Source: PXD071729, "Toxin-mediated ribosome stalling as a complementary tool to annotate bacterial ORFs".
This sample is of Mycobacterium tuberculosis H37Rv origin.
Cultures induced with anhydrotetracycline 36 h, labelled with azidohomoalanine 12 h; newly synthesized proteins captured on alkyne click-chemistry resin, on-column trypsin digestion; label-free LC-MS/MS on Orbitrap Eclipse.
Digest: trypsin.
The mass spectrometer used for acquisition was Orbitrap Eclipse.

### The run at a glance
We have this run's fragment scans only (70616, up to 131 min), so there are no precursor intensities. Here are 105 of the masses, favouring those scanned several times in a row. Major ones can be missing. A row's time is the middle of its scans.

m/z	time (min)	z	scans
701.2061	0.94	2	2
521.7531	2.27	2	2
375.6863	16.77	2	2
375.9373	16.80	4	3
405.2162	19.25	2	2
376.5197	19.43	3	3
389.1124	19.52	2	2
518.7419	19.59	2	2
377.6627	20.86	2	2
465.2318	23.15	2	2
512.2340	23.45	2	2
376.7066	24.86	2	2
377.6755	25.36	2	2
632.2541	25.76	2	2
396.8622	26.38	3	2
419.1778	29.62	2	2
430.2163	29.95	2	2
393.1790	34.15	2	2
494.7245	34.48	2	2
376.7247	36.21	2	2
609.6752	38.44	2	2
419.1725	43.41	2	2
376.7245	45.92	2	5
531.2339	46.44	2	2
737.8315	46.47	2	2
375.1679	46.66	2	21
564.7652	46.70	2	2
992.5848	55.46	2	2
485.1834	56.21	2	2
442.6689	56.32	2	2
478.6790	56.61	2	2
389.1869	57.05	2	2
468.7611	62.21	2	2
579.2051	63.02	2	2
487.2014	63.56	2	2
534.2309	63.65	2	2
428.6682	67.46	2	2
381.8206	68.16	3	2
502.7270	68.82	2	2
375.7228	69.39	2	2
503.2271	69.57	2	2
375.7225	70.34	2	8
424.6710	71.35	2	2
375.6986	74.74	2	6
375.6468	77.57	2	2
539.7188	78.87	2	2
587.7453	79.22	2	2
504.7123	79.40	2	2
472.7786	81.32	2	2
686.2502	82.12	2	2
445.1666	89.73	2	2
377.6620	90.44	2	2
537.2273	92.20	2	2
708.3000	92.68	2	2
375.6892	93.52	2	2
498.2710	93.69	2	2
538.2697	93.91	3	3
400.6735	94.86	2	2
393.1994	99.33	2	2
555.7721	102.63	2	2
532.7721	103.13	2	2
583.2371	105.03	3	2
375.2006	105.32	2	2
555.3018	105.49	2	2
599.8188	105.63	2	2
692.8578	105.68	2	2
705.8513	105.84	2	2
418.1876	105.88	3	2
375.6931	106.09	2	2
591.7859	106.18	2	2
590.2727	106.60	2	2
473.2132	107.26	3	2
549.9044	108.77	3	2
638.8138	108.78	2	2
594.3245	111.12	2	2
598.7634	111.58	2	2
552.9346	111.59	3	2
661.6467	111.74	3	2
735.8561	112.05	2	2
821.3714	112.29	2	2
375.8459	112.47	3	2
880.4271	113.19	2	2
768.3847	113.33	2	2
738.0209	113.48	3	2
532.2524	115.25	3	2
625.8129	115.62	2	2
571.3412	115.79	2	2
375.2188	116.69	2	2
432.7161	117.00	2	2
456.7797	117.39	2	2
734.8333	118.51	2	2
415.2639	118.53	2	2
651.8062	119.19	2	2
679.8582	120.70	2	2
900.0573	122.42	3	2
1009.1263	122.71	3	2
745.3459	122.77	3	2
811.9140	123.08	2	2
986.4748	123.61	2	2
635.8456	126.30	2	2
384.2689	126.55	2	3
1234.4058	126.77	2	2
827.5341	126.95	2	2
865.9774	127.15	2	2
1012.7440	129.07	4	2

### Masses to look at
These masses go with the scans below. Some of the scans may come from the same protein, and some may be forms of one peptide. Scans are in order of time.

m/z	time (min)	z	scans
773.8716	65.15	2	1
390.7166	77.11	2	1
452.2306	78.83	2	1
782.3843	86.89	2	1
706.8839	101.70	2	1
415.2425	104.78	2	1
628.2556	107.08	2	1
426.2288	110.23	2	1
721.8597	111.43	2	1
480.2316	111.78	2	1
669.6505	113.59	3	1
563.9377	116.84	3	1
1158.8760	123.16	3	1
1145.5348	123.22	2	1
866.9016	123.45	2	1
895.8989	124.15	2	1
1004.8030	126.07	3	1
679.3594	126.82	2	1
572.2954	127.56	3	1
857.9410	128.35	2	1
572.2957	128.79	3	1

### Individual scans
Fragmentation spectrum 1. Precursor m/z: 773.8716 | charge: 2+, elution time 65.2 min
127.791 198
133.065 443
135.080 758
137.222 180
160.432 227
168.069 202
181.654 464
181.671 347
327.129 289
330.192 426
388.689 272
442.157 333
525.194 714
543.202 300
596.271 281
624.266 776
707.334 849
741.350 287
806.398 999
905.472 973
Suggested sequence: (pyro)-QSGADTVVVSSETAGR, probability 0.90
Protein: Possible transmembrane cation transporter (Rv3200c, O53346)
Peak identities:
m/z 327.13: b4+
m/z 442.16: b5+
m/z 525.19: b6-H2O+
m/z 543.20: b6+
m/z 624.27: b7-H2O+
m/z 707.33: y7+
m/z 741.35: b8+
m/z 806.40: y8+
m/z 905.47: y9+

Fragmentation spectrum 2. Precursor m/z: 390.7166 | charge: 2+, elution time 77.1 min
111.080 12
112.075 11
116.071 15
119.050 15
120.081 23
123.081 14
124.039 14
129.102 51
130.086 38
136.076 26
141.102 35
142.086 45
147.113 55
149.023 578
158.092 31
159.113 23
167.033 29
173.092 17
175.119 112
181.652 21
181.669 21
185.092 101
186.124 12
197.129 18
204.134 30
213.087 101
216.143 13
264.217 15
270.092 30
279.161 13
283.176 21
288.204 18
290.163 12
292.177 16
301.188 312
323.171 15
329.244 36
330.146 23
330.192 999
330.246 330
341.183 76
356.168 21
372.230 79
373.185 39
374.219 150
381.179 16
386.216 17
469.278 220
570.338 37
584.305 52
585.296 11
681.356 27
Suggested sequence: VPDPAPGK, probability 0.99
Protein: Conserved protein (Rv0801, O06633)
Peak identities:
m/z 129.10: y1-H2O+
m/z 130.09: y1-NH3+
m/z 147.11: y1+
m/z 186.12: y2-H2O+
m/z 197.13: b2+
m/z 204.13: y2+
m/z 283.18: y3-H2O+
m/z 301.19: y3+
m/z 323.17: int. PAPG
m/z 341.18: y7++
m/z 381.18: int. PDPA
m/z 469.28: y5+
m/z 584.31: y6+
m/z 681.36: y7+

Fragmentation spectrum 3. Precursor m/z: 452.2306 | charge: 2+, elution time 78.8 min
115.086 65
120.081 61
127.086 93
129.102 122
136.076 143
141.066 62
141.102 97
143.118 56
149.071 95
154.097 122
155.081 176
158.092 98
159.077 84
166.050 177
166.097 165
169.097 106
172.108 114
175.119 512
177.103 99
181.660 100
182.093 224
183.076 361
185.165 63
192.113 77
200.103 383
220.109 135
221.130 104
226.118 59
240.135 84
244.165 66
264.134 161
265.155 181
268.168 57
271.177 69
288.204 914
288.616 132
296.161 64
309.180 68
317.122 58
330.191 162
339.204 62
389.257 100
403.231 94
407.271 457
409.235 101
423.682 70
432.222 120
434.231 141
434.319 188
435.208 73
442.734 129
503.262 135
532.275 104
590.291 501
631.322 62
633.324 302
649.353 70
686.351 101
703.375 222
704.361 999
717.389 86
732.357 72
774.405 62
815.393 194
Suggested sequence: AQATEDLR, probability 0.99
Protein: Flavin-dependent monooxygenase, oxygenase subunit HsaA (hsaA, P9WJA1)
Peak identities:
m/z 158.09: y1-NH3+
m/z 172.11: a2+
m/z 175.12: y1+
m/z 182.09: b2-H2O+
m/z 183.08: b2-NH3+
m/z 200.10: b2+
m/z 271.18: y2-NH3+
m/z 288.20: y2+
m/z 403.23: y3+
m/z 532.28: y4+
m/z 633.32: y5+
m/z 686.35: y6-H2O+
m/z 704.36: y6+
m/z 815.39: y7-NH3+

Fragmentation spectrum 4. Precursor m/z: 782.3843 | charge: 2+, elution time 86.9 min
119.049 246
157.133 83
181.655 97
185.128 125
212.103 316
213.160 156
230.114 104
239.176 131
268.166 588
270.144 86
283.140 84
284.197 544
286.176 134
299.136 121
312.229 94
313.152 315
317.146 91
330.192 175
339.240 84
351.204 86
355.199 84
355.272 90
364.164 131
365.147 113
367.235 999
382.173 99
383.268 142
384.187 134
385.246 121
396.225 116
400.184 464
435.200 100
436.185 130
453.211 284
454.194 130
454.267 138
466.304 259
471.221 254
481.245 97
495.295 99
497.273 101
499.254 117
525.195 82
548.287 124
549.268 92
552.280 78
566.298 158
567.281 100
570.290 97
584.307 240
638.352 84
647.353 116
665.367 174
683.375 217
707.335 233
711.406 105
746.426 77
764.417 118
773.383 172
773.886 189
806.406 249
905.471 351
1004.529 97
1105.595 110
Against scan 1, this peptide measures about 17.03 Da heavier. The peaks in common include scan 1's y7+, y8+ and y9+.
Suggested sequence: QSGADTVVVSSETAGR, probability 0.90
Protein: Possible transmembrane cation transporter (Rv3200c, O53346)
Peak identities:
m/z 707.34: y7+
m/z 773.38: p-H2O++
m/z 773.89: p-NH3++
m/z 806.41: y8+
m/z 905.47: y9+
m/z 1004.53: y10+
m/z 1105.60: y11+

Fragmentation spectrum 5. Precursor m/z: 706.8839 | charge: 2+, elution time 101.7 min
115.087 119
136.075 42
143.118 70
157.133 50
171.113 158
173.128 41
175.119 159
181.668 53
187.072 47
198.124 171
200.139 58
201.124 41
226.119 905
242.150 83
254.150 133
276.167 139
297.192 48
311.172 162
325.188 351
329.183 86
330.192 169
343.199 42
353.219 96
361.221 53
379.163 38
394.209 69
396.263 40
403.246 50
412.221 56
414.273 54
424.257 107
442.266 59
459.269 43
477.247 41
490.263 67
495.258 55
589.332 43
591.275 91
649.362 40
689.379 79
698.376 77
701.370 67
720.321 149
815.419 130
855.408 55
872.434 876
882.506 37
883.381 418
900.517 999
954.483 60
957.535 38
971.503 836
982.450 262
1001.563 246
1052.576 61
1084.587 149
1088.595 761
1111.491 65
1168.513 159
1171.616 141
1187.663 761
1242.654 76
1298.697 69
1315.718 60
Suggested sequence: VAASIVGNNQNAVR, probability 0.99
Protein: Probable enoyl-CoA hydratase EchA16 (Enoyl hydrase) (Unsaturated acyl-CoA hydratase) (Crotonase) (echA16, I6YEH6)
Peak identities:
m/z 143.12: a2+
m/z 171.11: b2+
m/z 175.12: y1+
m/z 242.15: b3+
m/z 311.17: b4-H2O+
m/z 329.18: b4+
m/z 343.20: int. AASI
m/z 414.27: a5+
m/z 424.26: b5-H2O+
m/z 442.27: b5+
m/z 459.27: y4+
m/z 698.38: p-NH3++
m/z 701.37: y6+
m/z 815.42: y7+
m/z 855.41: y8-NH3+
m/z 872.43: y8+
m/z 971.50: y9+
m/z 1084.59: y10+
m/z 1171.62: y11+
m/z 1242.65: y12+
Apparently also in the isolation window: GGMGEVYEAEDTR, charge 2, m/z 707.30; its peaks: y2+ 276.17, y5+ 591.28, y6+ 720.32, y7+ 883.38, y8+ 982.45, y9+ 1111.49, y10+ 1168.51

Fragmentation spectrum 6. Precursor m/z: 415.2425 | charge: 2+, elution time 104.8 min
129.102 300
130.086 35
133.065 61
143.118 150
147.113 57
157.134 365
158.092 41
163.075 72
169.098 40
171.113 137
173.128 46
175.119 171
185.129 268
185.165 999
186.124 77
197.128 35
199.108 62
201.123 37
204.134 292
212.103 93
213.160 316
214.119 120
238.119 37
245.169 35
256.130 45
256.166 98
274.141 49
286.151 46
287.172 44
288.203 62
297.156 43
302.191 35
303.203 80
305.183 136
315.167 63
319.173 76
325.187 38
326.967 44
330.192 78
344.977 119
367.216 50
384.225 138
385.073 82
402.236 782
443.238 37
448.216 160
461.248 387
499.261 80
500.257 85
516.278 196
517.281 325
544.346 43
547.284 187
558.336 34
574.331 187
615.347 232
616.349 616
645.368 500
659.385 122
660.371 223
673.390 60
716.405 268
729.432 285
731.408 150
Suggested sequence: LAAATSAPK, probability 0.98
Protein: Probable ferredoxin/ferredoxin--NADP reductase (fprB, P9WJI1)
Peak identities:
m/z 129.10: y1-H2O+
m/z 130.09: y1-NH3+
m/z 147.11: y1+
m/z 157.13: a2+
m/z 185.13: b2+
m/z 214.12: int. AAA
m/z 238.12: int. SAP-H2O
m/z 256.13: int. SAP
m/z 256.17: b3+
m/z 315.17: int. AAAT
m/z 384.23: y4-H2O+
m/z 402.24: y4+
Apparently also in the isolation window: VALVEGSR, charge 2, m/z 415.74; its peaks: b2+ 171.11, y1+ 175.12, y3+ 319.17, y4+ 448.22, y5+ 547.28, y6+ 660.37, y7+ 731.41

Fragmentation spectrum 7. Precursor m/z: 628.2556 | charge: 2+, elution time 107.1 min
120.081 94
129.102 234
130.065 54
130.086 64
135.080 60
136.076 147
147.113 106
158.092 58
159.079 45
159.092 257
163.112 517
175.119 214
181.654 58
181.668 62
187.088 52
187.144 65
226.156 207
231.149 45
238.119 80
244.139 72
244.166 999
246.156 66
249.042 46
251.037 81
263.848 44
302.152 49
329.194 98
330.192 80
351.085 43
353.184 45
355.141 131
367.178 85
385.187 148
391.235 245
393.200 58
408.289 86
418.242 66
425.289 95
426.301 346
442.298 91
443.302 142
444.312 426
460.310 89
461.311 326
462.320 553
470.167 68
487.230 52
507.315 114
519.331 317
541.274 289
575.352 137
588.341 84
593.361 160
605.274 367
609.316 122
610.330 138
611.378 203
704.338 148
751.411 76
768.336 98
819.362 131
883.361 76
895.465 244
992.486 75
Suggested sequence: EGWDYPDM(ox)AR, probability 0.99
Protein: propanoyl-CoA C-acyltransferase (ltp1, O33332)
Peak identities:
m/z 136.08: immonium Y
m/z 158.09: y1-NH3+
m/z 159.08: a2+
m/z 159.09: immonium W
m/z 175.12: y1+
m/z 246.16: y2+
m/z 329.19: y3-CH4SO+
m/z 355.14: b3-H2O+
m/z 470.17: b4-H2O+
m/z 541.27: y5-CH4SO+
m/z 605.27: y5+
m/z 704.34: y6-CH4SO+
m/z 768.34: y6+
m/z 819.36: y7-CH4SO+
m/z 883.36: y7+

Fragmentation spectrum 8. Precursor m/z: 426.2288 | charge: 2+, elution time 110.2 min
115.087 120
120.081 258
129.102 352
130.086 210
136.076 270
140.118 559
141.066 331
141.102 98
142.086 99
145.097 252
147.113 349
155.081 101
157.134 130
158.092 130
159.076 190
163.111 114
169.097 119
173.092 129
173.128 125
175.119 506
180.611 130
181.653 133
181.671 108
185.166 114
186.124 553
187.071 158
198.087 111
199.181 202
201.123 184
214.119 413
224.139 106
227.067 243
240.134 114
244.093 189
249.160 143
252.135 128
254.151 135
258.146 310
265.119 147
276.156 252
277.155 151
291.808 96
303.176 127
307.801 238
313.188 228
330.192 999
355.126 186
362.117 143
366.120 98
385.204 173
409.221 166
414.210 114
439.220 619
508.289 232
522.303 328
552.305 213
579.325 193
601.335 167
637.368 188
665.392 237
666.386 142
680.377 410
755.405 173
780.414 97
Suggested sequence: ADLIYEK, probability 0.99
Protein: NADH-quinone oxidoreductase subunit I (nuoI, P9WJG9)
Peak identities:
m/z 129.10: y1-H2O+
m/z 130.09: y1-NH3+
m/z 136.08: immonium Y
m/z 147.11: y1+
m/z 159.08: a2+
m/z 187.07: b2+
m/z 258.15: y2-H2O+
m/z 276.16: y2+
m/z 439.22: y3+
m/z 552.31: y4+
m/z 665.39: y5+
m/z 780.41: y6+
Apparently also in the isolation window: TATAVFSR, charge 2, m/z 426.73; its peaks: b2+ 173.09, y1+ 175.12, y3+ 409.22, y4+ 508.29, y5+ 579.33, y6+ 680.38

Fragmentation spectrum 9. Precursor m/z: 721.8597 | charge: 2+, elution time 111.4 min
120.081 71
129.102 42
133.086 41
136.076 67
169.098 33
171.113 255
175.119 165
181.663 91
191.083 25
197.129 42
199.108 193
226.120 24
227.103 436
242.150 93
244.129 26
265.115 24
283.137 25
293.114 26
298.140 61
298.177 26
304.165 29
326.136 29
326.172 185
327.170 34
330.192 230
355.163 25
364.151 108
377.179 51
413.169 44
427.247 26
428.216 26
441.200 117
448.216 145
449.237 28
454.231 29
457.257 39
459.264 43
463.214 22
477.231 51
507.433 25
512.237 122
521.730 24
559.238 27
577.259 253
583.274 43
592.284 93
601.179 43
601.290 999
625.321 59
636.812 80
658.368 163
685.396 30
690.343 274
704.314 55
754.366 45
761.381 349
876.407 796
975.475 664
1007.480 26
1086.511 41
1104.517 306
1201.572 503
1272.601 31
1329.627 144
Suggested sequence: IGAPEVDAIEASDR, probability 0.99
Protein: Possible transmembrane cation transporter (Rv3200c, O53346)
Peak identities:
m/z 169.10: int. AP
m/z 171.11: b2+
m/z 175.12: y1+
m/z 199.11: int. PE-CO
m/z 226.12: int. GAP
m/z 227.10: int. PE
m/z 242.15: b3+
m/z 298.14: int. APE
m/z 326.17: int. PEV
m/z 355.16: int. GAPE
m/z 377.18: y3+
m/z 441.20: int. PEVD
m/z 448.22: y4+
m/z 512.24: int. PEVDA
m/z 577.26: y5+
m/z 592.28: y11-H2O++
m/z 601.29: y11++
m/z 625.32: int. PEVDAI
m/z 636.81: y12++
m/z 690.34: y6+
m/z 761.38: y7+
m/z 876.41: y8+
m/z 975.48: y9+
m/z 1086.51: y10-H2O+
m/z 1104.52: y10+
m/z 1201.57: y11+
m/z 1272.60: y12+
m/z 1329.63: y13+

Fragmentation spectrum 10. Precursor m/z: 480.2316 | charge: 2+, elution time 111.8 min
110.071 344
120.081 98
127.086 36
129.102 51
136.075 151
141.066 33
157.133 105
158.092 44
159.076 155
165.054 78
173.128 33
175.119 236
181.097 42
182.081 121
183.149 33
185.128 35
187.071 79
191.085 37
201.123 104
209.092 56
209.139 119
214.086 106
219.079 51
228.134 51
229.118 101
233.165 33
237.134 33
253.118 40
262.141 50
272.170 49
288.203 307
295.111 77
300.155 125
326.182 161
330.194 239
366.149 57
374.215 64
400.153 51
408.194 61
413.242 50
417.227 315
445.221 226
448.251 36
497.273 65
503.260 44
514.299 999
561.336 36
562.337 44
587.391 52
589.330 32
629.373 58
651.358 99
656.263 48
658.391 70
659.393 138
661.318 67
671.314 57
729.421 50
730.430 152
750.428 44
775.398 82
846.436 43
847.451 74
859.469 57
Suggested sequence: DAILFM(ox)AY, probability 0.90
Protein: DUF1059 domain-containing protein (A4S10_01234, A0A0E8VJL0)
Peak identities:
m/z 120.08: immonium F
m/z 136.08: immonium Y
m/z 159.08: a2+
m/z 182.08: y1+
m/z 187.07: b2+
m/z 253.12: y2+
m/z 300.16: b3+
m/z 400.15: y3+
m/z 413.24: b4+
Apparently also in the isolation window: VEAPLSSVR, charge 2, m/z 479.27; its peaks: y1+ 175.12, b2+ 229.12, y4+ 448.25, y5+ 561.34, y6+ 658.39, y7+ 729.42

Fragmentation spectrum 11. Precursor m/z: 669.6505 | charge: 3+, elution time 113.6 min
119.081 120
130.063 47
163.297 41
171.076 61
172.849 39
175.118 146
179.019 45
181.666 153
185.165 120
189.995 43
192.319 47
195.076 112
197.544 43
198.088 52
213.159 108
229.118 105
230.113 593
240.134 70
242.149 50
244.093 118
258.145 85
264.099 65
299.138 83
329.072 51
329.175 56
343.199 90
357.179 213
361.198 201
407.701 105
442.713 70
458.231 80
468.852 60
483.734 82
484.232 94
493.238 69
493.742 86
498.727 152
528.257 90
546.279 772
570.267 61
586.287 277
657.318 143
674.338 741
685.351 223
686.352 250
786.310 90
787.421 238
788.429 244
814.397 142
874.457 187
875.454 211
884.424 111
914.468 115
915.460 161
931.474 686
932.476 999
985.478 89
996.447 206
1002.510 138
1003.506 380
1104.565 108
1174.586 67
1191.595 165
Suggested sequence: none found
A peptide near this m/z would explain some peaks: TQIDQVESTAGSLQGQWR, charge 3, m/z 668.66; its peaks: y1+ 175.12, b2+ 230.11, b3+ 343.20, y2+ 361.20, y4+ 546.28, b5+ 586.29, y5+ 674.34, b6+ 685.35, y6+ 787.42, b7+ 814.40, y7+ 874.46, y8+ 931.47, y9+ 1002.51

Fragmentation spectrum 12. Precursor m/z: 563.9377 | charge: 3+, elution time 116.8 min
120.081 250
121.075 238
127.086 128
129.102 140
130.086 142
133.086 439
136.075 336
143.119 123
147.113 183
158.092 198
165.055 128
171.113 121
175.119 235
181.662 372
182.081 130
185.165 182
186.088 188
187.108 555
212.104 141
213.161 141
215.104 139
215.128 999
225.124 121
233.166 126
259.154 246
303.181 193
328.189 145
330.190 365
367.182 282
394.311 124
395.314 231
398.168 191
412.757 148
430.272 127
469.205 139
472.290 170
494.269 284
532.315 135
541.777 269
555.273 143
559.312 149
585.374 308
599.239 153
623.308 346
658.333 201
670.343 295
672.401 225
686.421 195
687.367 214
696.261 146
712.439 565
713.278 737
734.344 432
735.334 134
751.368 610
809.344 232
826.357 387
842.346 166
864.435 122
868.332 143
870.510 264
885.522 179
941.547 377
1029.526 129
Suggested sequence: NPADAEDLLQETM(ox)VK, probability 0.99
Protein: ECF RNA polymerase sigma factor SigH (sigH, P9WGH9)
Peak identities:
m/z 129.10: y1-H2O+
m/z 130.09: y1-NH3+
m/z 147.11: y1+
m/z 212.10: b2+
m/z 367.18: y6-H2O++
m/z 398.17: b4+
m/z 469.21: b5+
m/z 494.27: y4+
m/z 559.31: y5-CH4SO+
m/z 623.31: y5+
m/z 687.37: y6-CH4SO+
m/z 713.28: b7+
m/z 734.34: y6-NH3+
m/z 751.37: y6+
m/z 809.34: b8-NH3+
m/z 826.36: b8+

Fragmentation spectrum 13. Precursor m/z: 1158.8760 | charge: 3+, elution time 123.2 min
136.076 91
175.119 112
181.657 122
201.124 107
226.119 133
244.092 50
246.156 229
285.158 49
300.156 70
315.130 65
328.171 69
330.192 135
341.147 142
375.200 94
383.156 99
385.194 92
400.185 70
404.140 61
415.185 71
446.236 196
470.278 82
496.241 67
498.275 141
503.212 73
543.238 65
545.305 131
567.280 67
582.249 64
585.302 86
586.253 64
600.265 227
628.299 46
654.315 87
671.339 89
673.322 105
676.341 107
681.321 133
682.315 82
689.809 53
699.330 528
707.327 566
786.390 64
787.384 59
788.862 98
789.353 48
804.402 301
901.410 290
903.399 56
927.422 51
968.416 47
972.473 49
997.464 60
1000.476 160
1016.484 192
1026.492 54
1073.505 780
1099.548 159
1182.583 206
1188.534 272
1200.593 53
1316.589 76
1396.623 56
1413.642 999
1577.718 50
Suggested sequence: DLADQGVPMVGISSNDVVTYPQDGPDQMVAEAR, probability 0.99
Protein: Conserved protein (Rv1732c, P71990)
Peak identities:
m/z 136.08: immonium Y
m/z 175.12: y1+
m/z 201.12: a2+
m/z 226.12: int. PQ
m/z 244.09: int. DQ
m/z 246.16: y2+
m/z 285.16: int. QGV
m/z 300.16: b3+
m/z 315.13: int. ADQ
m/z 328.17: int. VPM
m/z 341.15: int. PQD
m/z 375.20: y3+
m/z 385.19: int. GVPM
m/z 400.19: int. DQGV
m/z 404.14: int. SSND
m/z 415.19: b4+
m/z 446.24: y4+
m/z 498.28: int. PMVGI
m/z 543.24: b5+
m/z 545.31: y5+
m/z 582.25: b6-H2O+
m/z 586.25: y11-NH3++
m/z 600.27: b6+
m/z 671.34: a7+
m/z 676.34: y6+
m/z 681.32: b7-H2O+
m/z 699.33: b7+
m/z 707.33: y13++
m/z 786.39: y7-H2O+
m/z 787.38: y7-NH3+
m/z 788.86: y14++
m/z 804.40: y7+
m/z 901.41: y8-H2O+
m/z 927.42: b9+
m/z 1016.48: y9+
m/z 1026.49: b10+
m/z 1073.51: y10+
m/z 1188.53: y11+
m/z 1316.59: y12+
m/z 1396.62: y13-NH3+
m/z 1413.64: y13+

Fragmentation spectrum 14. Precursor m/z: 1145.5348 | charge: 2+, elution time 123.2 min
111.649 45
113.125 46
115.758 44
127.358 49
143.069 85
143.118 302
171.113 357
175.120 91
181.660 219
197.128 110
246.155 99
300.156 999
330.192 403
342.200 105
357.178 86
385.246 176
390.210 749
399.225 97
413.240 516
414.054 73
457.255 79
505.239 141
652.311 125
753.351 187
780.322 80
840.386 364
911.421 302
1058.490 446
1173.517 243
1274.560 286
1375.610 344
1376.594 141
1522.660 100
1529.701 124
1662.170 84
Suggested sequence: AVEIVGQAM(ox)TTDFASTFDGSAR, probability 0.99
Protein: propanoyl-CoA C-acyltransferase (ltp1, O33332)
Peak identities:
m/z 143.12: a2+
m/z 171.11: b2+
m/z 175.12: y1+
m/z 246.16: y2+
m/z 300.16: b3+
m/z 342.20: int. VEI
m/z 385.25: a4+
m/z 390.21: y4+
m/z 399.23: int. EIVG
m/z 413.24: b4+
m/z 505.24: y5+
m/z 652.31: y6+
m/z 753.35: y7+
m/z 840.39: y8+
m/z 911.42: y9+
m/z 1058.49: y10+
m/z 1173.52: y11+
m/z 1274.56: y12+
m/z 1375.61: y13+
m/z 1522.66: y14+

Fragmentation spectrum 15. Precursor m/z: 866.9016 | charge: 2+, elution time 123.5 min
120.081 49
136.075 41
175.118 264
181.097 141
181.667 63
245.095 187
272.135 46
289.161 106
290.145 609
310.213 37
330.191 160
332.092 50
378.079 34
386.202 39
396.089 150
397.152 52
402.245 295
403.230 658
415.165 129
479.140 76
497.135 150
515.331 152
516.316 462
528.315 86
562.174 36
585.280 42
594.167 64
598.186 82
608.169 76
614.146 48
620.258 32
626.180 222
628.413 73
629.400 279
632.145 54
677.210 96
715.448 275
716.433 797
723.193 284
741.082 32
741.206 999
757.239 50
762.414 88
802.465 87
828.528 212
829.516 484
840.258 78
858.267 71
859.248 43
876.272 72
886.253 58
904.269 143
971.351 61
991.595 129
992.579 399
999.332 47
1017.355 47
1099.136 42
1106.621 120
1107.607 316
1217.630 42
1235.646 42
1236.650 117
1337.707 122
Suggested sequence: no confident match

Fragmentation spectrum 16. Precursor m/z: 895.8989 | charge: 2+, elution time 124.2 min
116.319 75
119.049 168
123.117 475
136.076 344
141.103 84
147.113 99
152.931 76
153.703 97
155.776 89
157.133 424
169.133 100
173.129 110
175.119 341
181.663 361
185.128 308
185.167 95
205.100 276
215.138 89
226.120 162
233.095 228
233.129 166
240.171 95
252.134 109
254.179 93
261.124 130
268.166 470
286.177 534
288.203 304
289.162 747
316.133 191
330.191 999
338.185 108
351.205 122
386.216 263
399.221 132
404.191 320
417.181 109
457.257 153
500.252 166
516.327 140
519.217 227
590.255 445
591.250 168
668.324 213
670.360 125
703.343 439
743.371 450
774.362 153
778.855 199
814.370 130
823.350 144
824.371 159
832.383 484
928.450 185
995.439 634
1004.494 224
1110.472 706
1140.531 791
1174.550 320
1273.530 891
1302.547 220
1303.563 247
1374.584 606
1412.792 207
Suggested sequence: ALTMTYDYELADDNR, probability 0.99
Protein: NADH-quinone oxidoreductase subunit I (nuoI, P9WJG9)
Peak identities:
m/z 136.08: immonium Y
m/z 157.13: a2+
m/z 175.12: y1+
m/z 185.13: b2+
m/z 205.10: int. TM-CO
m/z 215.14: int. LT
m/z 233.10: int. TM
m/z 268.17: b3-H2O+
m/z 286.18: b3+
m/z 289.16: y2+
m/z 404.19: y3+
m/z 500.25: b5-H2O+
m/z 519.22: y4+
m/z 590.26: y5+
m/z 703.34: y6+
m/z 814.37: y7-H2O+
m/z 832.38: y7+
m/z 995.44: y8+
m/z 1110.47: y9+
m/z 1273.53: y10+
m/z 1374.58: y11+

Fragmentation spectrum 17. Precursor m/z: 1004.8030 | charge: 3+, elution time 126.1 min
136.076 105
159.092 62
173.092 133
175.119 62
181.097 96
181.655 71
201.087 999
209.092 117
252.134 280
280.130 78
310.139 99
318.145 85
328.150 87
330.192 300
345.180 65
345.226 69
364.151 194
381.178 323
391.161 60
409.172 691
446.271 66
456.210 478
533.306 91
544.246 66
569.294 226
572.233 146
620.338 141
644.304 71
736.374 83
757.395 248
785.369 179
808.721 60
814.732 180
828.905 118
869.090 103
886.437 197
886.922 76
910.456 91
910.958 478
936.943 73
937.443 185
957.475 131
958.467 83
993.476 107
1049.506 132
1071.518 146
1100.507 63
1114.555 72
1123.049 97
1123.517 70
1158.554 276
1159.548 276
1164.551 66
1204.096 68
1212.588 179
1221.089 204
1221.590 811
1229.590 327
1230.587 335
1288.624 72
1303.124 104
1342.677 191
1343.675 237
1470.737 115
Suggested sequence: (pyro)-QPAEYPTEQITDWQLASNAEHSSTGLR, probability 0.99
Protein: ECF RNA polymerase sigma factor SigH (sigH, P9WGH9)
Peak identities:
m/z 136.08: immonium Y
m/z 159.09: immonium W
m/z 175.12: y1+
m/z 181.10: a2+
m/z 209.09: b2+
m/z 252.13: a3+
m/z 280.13: b3+
m/z 310.14: int. PTE-H2O
m/z 328.15: int. PTE
m/z 345.23: y3+
m/z 364.15: int. AEY
m/z 381.18: a4+
m/z 391.16: b4-H2O+
m/z 409.17: b4+
m/z 446.27: y4+
m/z 456.21: int. PTEQ
m/z 533.31: y5+
m/z 569.29: int. PTEQI
m/z 572.23: b5+
m/z 620.34: y6+
m/z 757.40: y7+
m/z 828.91: y15++
m/z 886.44: y8+
m/z 936.94: y17++
m/z 957.48: y9+
m/z 993.48: y18++
m/z 1071.52: y10+
m/z 1158.55: y11+
m/z 1159.55: y11+ M+1
m/z 1212.59: y22-NH3++
m/z 1221.09: y22++
m/z 1229.59: y12+
m/z 1230.59: y12+ M+1
m/z 1342.68: y13+
m/z 1343.68: y13+ M+1
m/z 1470.74: y14+

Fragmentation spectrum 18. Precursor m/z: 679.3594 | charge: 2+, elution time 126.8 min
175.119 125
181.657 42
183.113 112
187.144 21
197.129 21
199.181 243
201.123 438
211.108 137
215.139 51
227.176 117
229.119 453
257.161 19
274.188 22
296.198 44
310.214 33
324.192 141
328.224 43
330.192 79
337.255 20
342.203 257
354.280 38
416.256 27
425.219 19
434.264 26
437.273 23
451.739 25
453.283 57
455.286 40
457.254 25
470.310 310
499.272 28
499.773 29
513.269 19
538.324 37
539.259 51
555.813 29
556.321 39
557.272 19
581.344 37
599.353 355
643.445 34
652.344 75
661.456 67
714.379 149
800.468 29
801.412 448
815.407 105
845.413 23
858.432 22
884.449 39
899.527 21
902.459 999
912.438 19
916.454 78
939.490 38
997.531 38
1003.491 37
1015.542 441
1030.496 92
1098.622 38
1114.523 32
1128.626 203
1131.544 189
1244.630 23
Suggested sequence: ILTNTYINSYR, probability 0.99
Protein: ECF RNA polymerase sigma factor SigH (sigH, P9WGH9)
Peak identities:
m/z 175.12: y1+
m/z 199.18: a2+
m/z 227.18: b2+
m/z 310.21: b3-H2O+
m/z 328.22: b3+
m/z 425.22: y3+
m/z 539.26: y4+
m/z 557.27: y9-H2O++
m/z 652.34: y5+
m/z 815.41: y6+
m/z 916.45: y7+
m/z 1030.50: y8+
m/z 1114.52: y9-NH3+
m/z 1131.54: y9+
m/z 1244.63: y10+
Apparently also in the isolation window: EVLLTSDEPVVR, charge 2, m/z 678.87; its peaks: b2+ 229.12, y2+ 274.19, b3+ 342.20, b4+ 455.29, y4+ 470.31, y5+ 599.35, y6+ 714.38, y7+ 801.41, y8+ 902.46, y9+ 1015.54, y10+ 1128.63

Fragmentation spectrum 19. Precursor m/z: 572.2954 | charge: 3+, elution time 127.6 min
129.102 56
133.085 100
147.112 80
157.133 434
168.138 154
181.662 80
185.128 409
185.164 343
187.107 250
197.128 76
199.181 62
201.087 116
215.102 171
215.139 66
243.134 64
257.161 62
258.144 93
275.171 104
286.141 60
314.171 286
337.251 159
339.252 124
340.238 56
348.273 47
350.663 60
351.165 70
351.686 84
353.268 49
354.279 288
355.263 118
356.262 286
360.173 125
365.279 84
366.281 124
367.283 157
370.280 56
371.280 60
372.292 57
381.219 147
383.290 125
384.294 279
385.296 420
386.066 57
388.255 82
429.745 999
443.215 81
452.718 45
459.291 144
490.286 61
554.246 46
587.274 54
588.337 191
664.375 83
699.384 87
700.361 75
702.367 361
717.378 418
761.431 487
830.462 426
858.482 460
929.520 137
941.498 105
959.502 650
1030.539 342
Suggested sequence: SAEVEALEALPDTEIK, probability 0.90
Protein: ECF RNA polymerase sigma factor SigH (sigH, P9WGH9)
Peak identities:
m/z 129.10: y1-H2O+
m/z 147.11: y1+
m/z 351.69: y6++
m/z 490.29: y4+
m/z 587.27: b6+
m/z 702.37: y6+
Apparently also in the isolation window: LAELEEALQK, charge 2, m/z 572.32; its peaks: b2+ 185.13, y2+ 275.17, b3+ 314.17, y3+ 388.26, y4+ 459.29, y5+ 588.34, y6+ 717.38, y7+ 830.46, y8+ 959.50, y9+ 1030.54

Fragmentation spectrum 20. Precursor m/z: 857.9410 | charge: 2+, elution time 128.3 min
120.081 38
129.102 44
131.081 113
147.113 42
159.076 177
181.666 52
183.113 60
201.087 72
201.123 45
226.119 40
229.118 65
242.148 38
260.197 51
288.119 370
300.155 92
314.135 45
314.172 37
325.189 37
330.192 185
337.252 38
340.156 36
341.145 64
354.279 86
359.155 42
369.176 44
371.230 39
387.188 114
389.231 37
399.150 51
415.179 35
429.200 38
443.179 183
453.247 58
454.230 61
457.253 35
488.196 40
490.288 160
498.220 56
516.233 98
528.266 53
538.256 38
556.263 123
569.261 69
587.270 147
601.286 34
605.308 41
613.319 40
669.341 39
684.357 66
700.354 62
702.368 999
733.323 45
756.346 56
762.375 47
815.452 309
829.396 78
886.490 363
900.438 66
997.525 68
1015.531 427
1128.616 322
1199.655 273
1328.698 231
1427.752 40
The same neutral mass as scan 19, at another charge. Shared peaks include that scan's b6+, y1+, y4+ and y6+.
Suggested sequence: SAEVEALEALPDTEIK, probability 0.99
Protein: ECF RNA polymerase sigma factor SigH (sigH, P9WGH9)
Peak identities:
m/z 129.10: y1-H2O+
m/z 131.08: a2+
m/z 147.11: y1+
m/z 159.08: b2+
m/z 201.09: int. AE
m/z 201.12: int. EV-CO
m/z 229.12: int. EV
m/z 260.20: y2+
m/z 288.12: b3+
m/z 300.16: int. AEV
m/z 314.14: int. PDT
m/z 314.17: int. EAL
m/z 369.18: b4-H2O+
m/z 371.23: y3-H2O+
m/z 387.19: b4+
m/z 429.20: int. AEVE
m/z 443.18: int. PDTE
m/z 490.29: y4+
m/z 498.22: b5-H2O+
m/z 516.23: b5+
m/z 556.26: int. PDTEI
m/z 569.26: b6-H2O+
m/z 587.27: b6+
m/z 684.36: y6-H2O+
m/z 700.35: b7+
m/z 702.37: y6+
m/z 815.45: y7+
m/z 829.40: b8+
m/z 886.49: y8+
m/z 900.44: b9+
m/z 997.53: y9-H2O+
m/z 1015.53: y9+
m/z 1128.62: y10+
m/z 1199.66: y11+
m/z 1328.70: y12+

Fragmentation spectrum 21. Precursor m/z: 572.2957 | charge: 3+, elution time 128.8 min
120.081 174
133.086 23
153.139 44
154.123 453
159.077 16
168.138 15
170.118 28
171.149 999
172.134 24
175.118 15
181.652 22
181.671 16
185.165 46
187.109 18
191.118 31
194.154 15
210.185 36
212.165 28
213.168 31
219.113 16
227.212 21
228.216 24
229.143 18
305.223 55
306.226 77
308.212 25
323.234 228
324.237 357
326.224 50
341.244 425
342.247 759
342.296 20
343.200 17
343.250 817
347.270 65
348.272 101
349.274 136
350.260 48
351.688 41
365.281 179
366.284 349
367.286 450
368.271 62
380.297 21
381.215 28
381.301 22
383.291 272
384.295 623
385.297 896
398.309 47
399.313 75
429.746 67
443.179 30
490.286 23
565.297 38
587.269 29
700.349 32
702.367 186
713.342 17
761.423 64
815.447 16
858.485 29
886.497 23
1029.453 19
Same precursor as scan 19. Recurring here: scan 19's b6+, y4+, y6+ and y6++.
Suggested sequence: SAEVEALEALPDTEIK, probability 0.90
Protein: ECF RNA polymerase sigma factor SigH (sigH, P9WGH9)
Peak identities:
m/z 159.08: b2+
m/z 351.69: y6++
m/z 490.29: y4+
m/z 587.27: b6+
m/z 700.35: b7+
m/z 702.37: y6+
m/z 815.45: y7+
m/z 886.50: y8+

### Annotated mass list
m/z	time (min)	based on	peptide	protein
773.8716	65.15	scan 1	(pyro)-QSGADTVVVSSETAGR	Possible transmembrane cation transporter (O53346)
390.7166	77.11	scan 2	VPDPAPGK	Conserved protein (O06633)
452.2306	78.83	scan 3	AQATEDLR	hsaA
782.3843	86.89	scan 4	QSGADTVVVSSETAGR	Possible transmembrane cation transporter (O53346)
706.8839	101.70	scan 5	VAASIVGNNQNAVR	echA16
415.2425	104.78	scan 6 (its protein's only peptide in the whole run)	LAAATSAPK	fprB (rests on one peptide)
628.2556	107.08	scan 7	EGWDYPDM(ox)AR	ltp1
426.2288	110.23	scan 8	ADLIYEK	nuoI
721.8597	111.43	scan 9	IGAPEVDAIEASDR	Possible transmembrane cation transporter (O53346)
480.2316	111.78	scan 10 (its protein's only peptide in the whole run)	DAILFM(ox)AY	DUF1059 domain-containing protein (A0A0E8VJL0) (rests on one peptide)
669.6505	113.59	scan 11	not assigned	-
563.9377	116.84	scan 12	NPADAEDLLQETM(ox)VK	sigH
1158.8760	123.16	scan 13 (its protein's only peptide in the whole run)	DLADQGVPMVGISSNDVVTYPQDGPDQMVAEAR	Conserved protein (P71990) (rests on one peptide)
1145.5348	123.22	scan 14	AVEIVGQAM(ox)TTDFASTFDGSAR	ltp1
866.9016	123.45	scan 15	not assigned	-
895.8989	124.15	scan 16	ALTMTYDYELADDNR	nuoI
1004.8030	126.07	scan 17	(pyro)-QPAEYPTEQITDWQLASNAEHSSTGLR	sigH
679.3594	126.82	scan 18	ILTNTYINSYR	sigH
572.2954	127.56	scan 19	SAEVEALEALPDTEIK	sigH
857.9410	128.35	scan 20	SAEVEALEALPDTEIK	sigH
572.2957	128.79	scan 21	SAEVEALEALPDTEIK	sigH

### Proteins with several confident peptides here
- Scans 1, 4 and 9: 2 peptides of Possible transmembrane cation transporter (Rv3200c, O53346). These scans cover residues 258-273 and 333-346 of its 355 residues.
- Scans 7 and 14: 2 peptides of propanoyl-CoA C-acyltransferase (ltp1, O33332). These scans cover residues 27-36 and 245-266 of its 401 residues.
- Scans 8 and 16: 2 peptides of NADH-quinone oxidoreductase subunit I (nuoI, P9WJG9). These scans cover residues 140-161 of its 211 residues.
- Scans 12, 17, 18, 19, 20 and 21: 4 peptides of ECF RNA polymerase sigma factor SigH (sigH, P9WGH9). These scans cover residues 50-64, 85-95 and 100-142 of its 216 residues.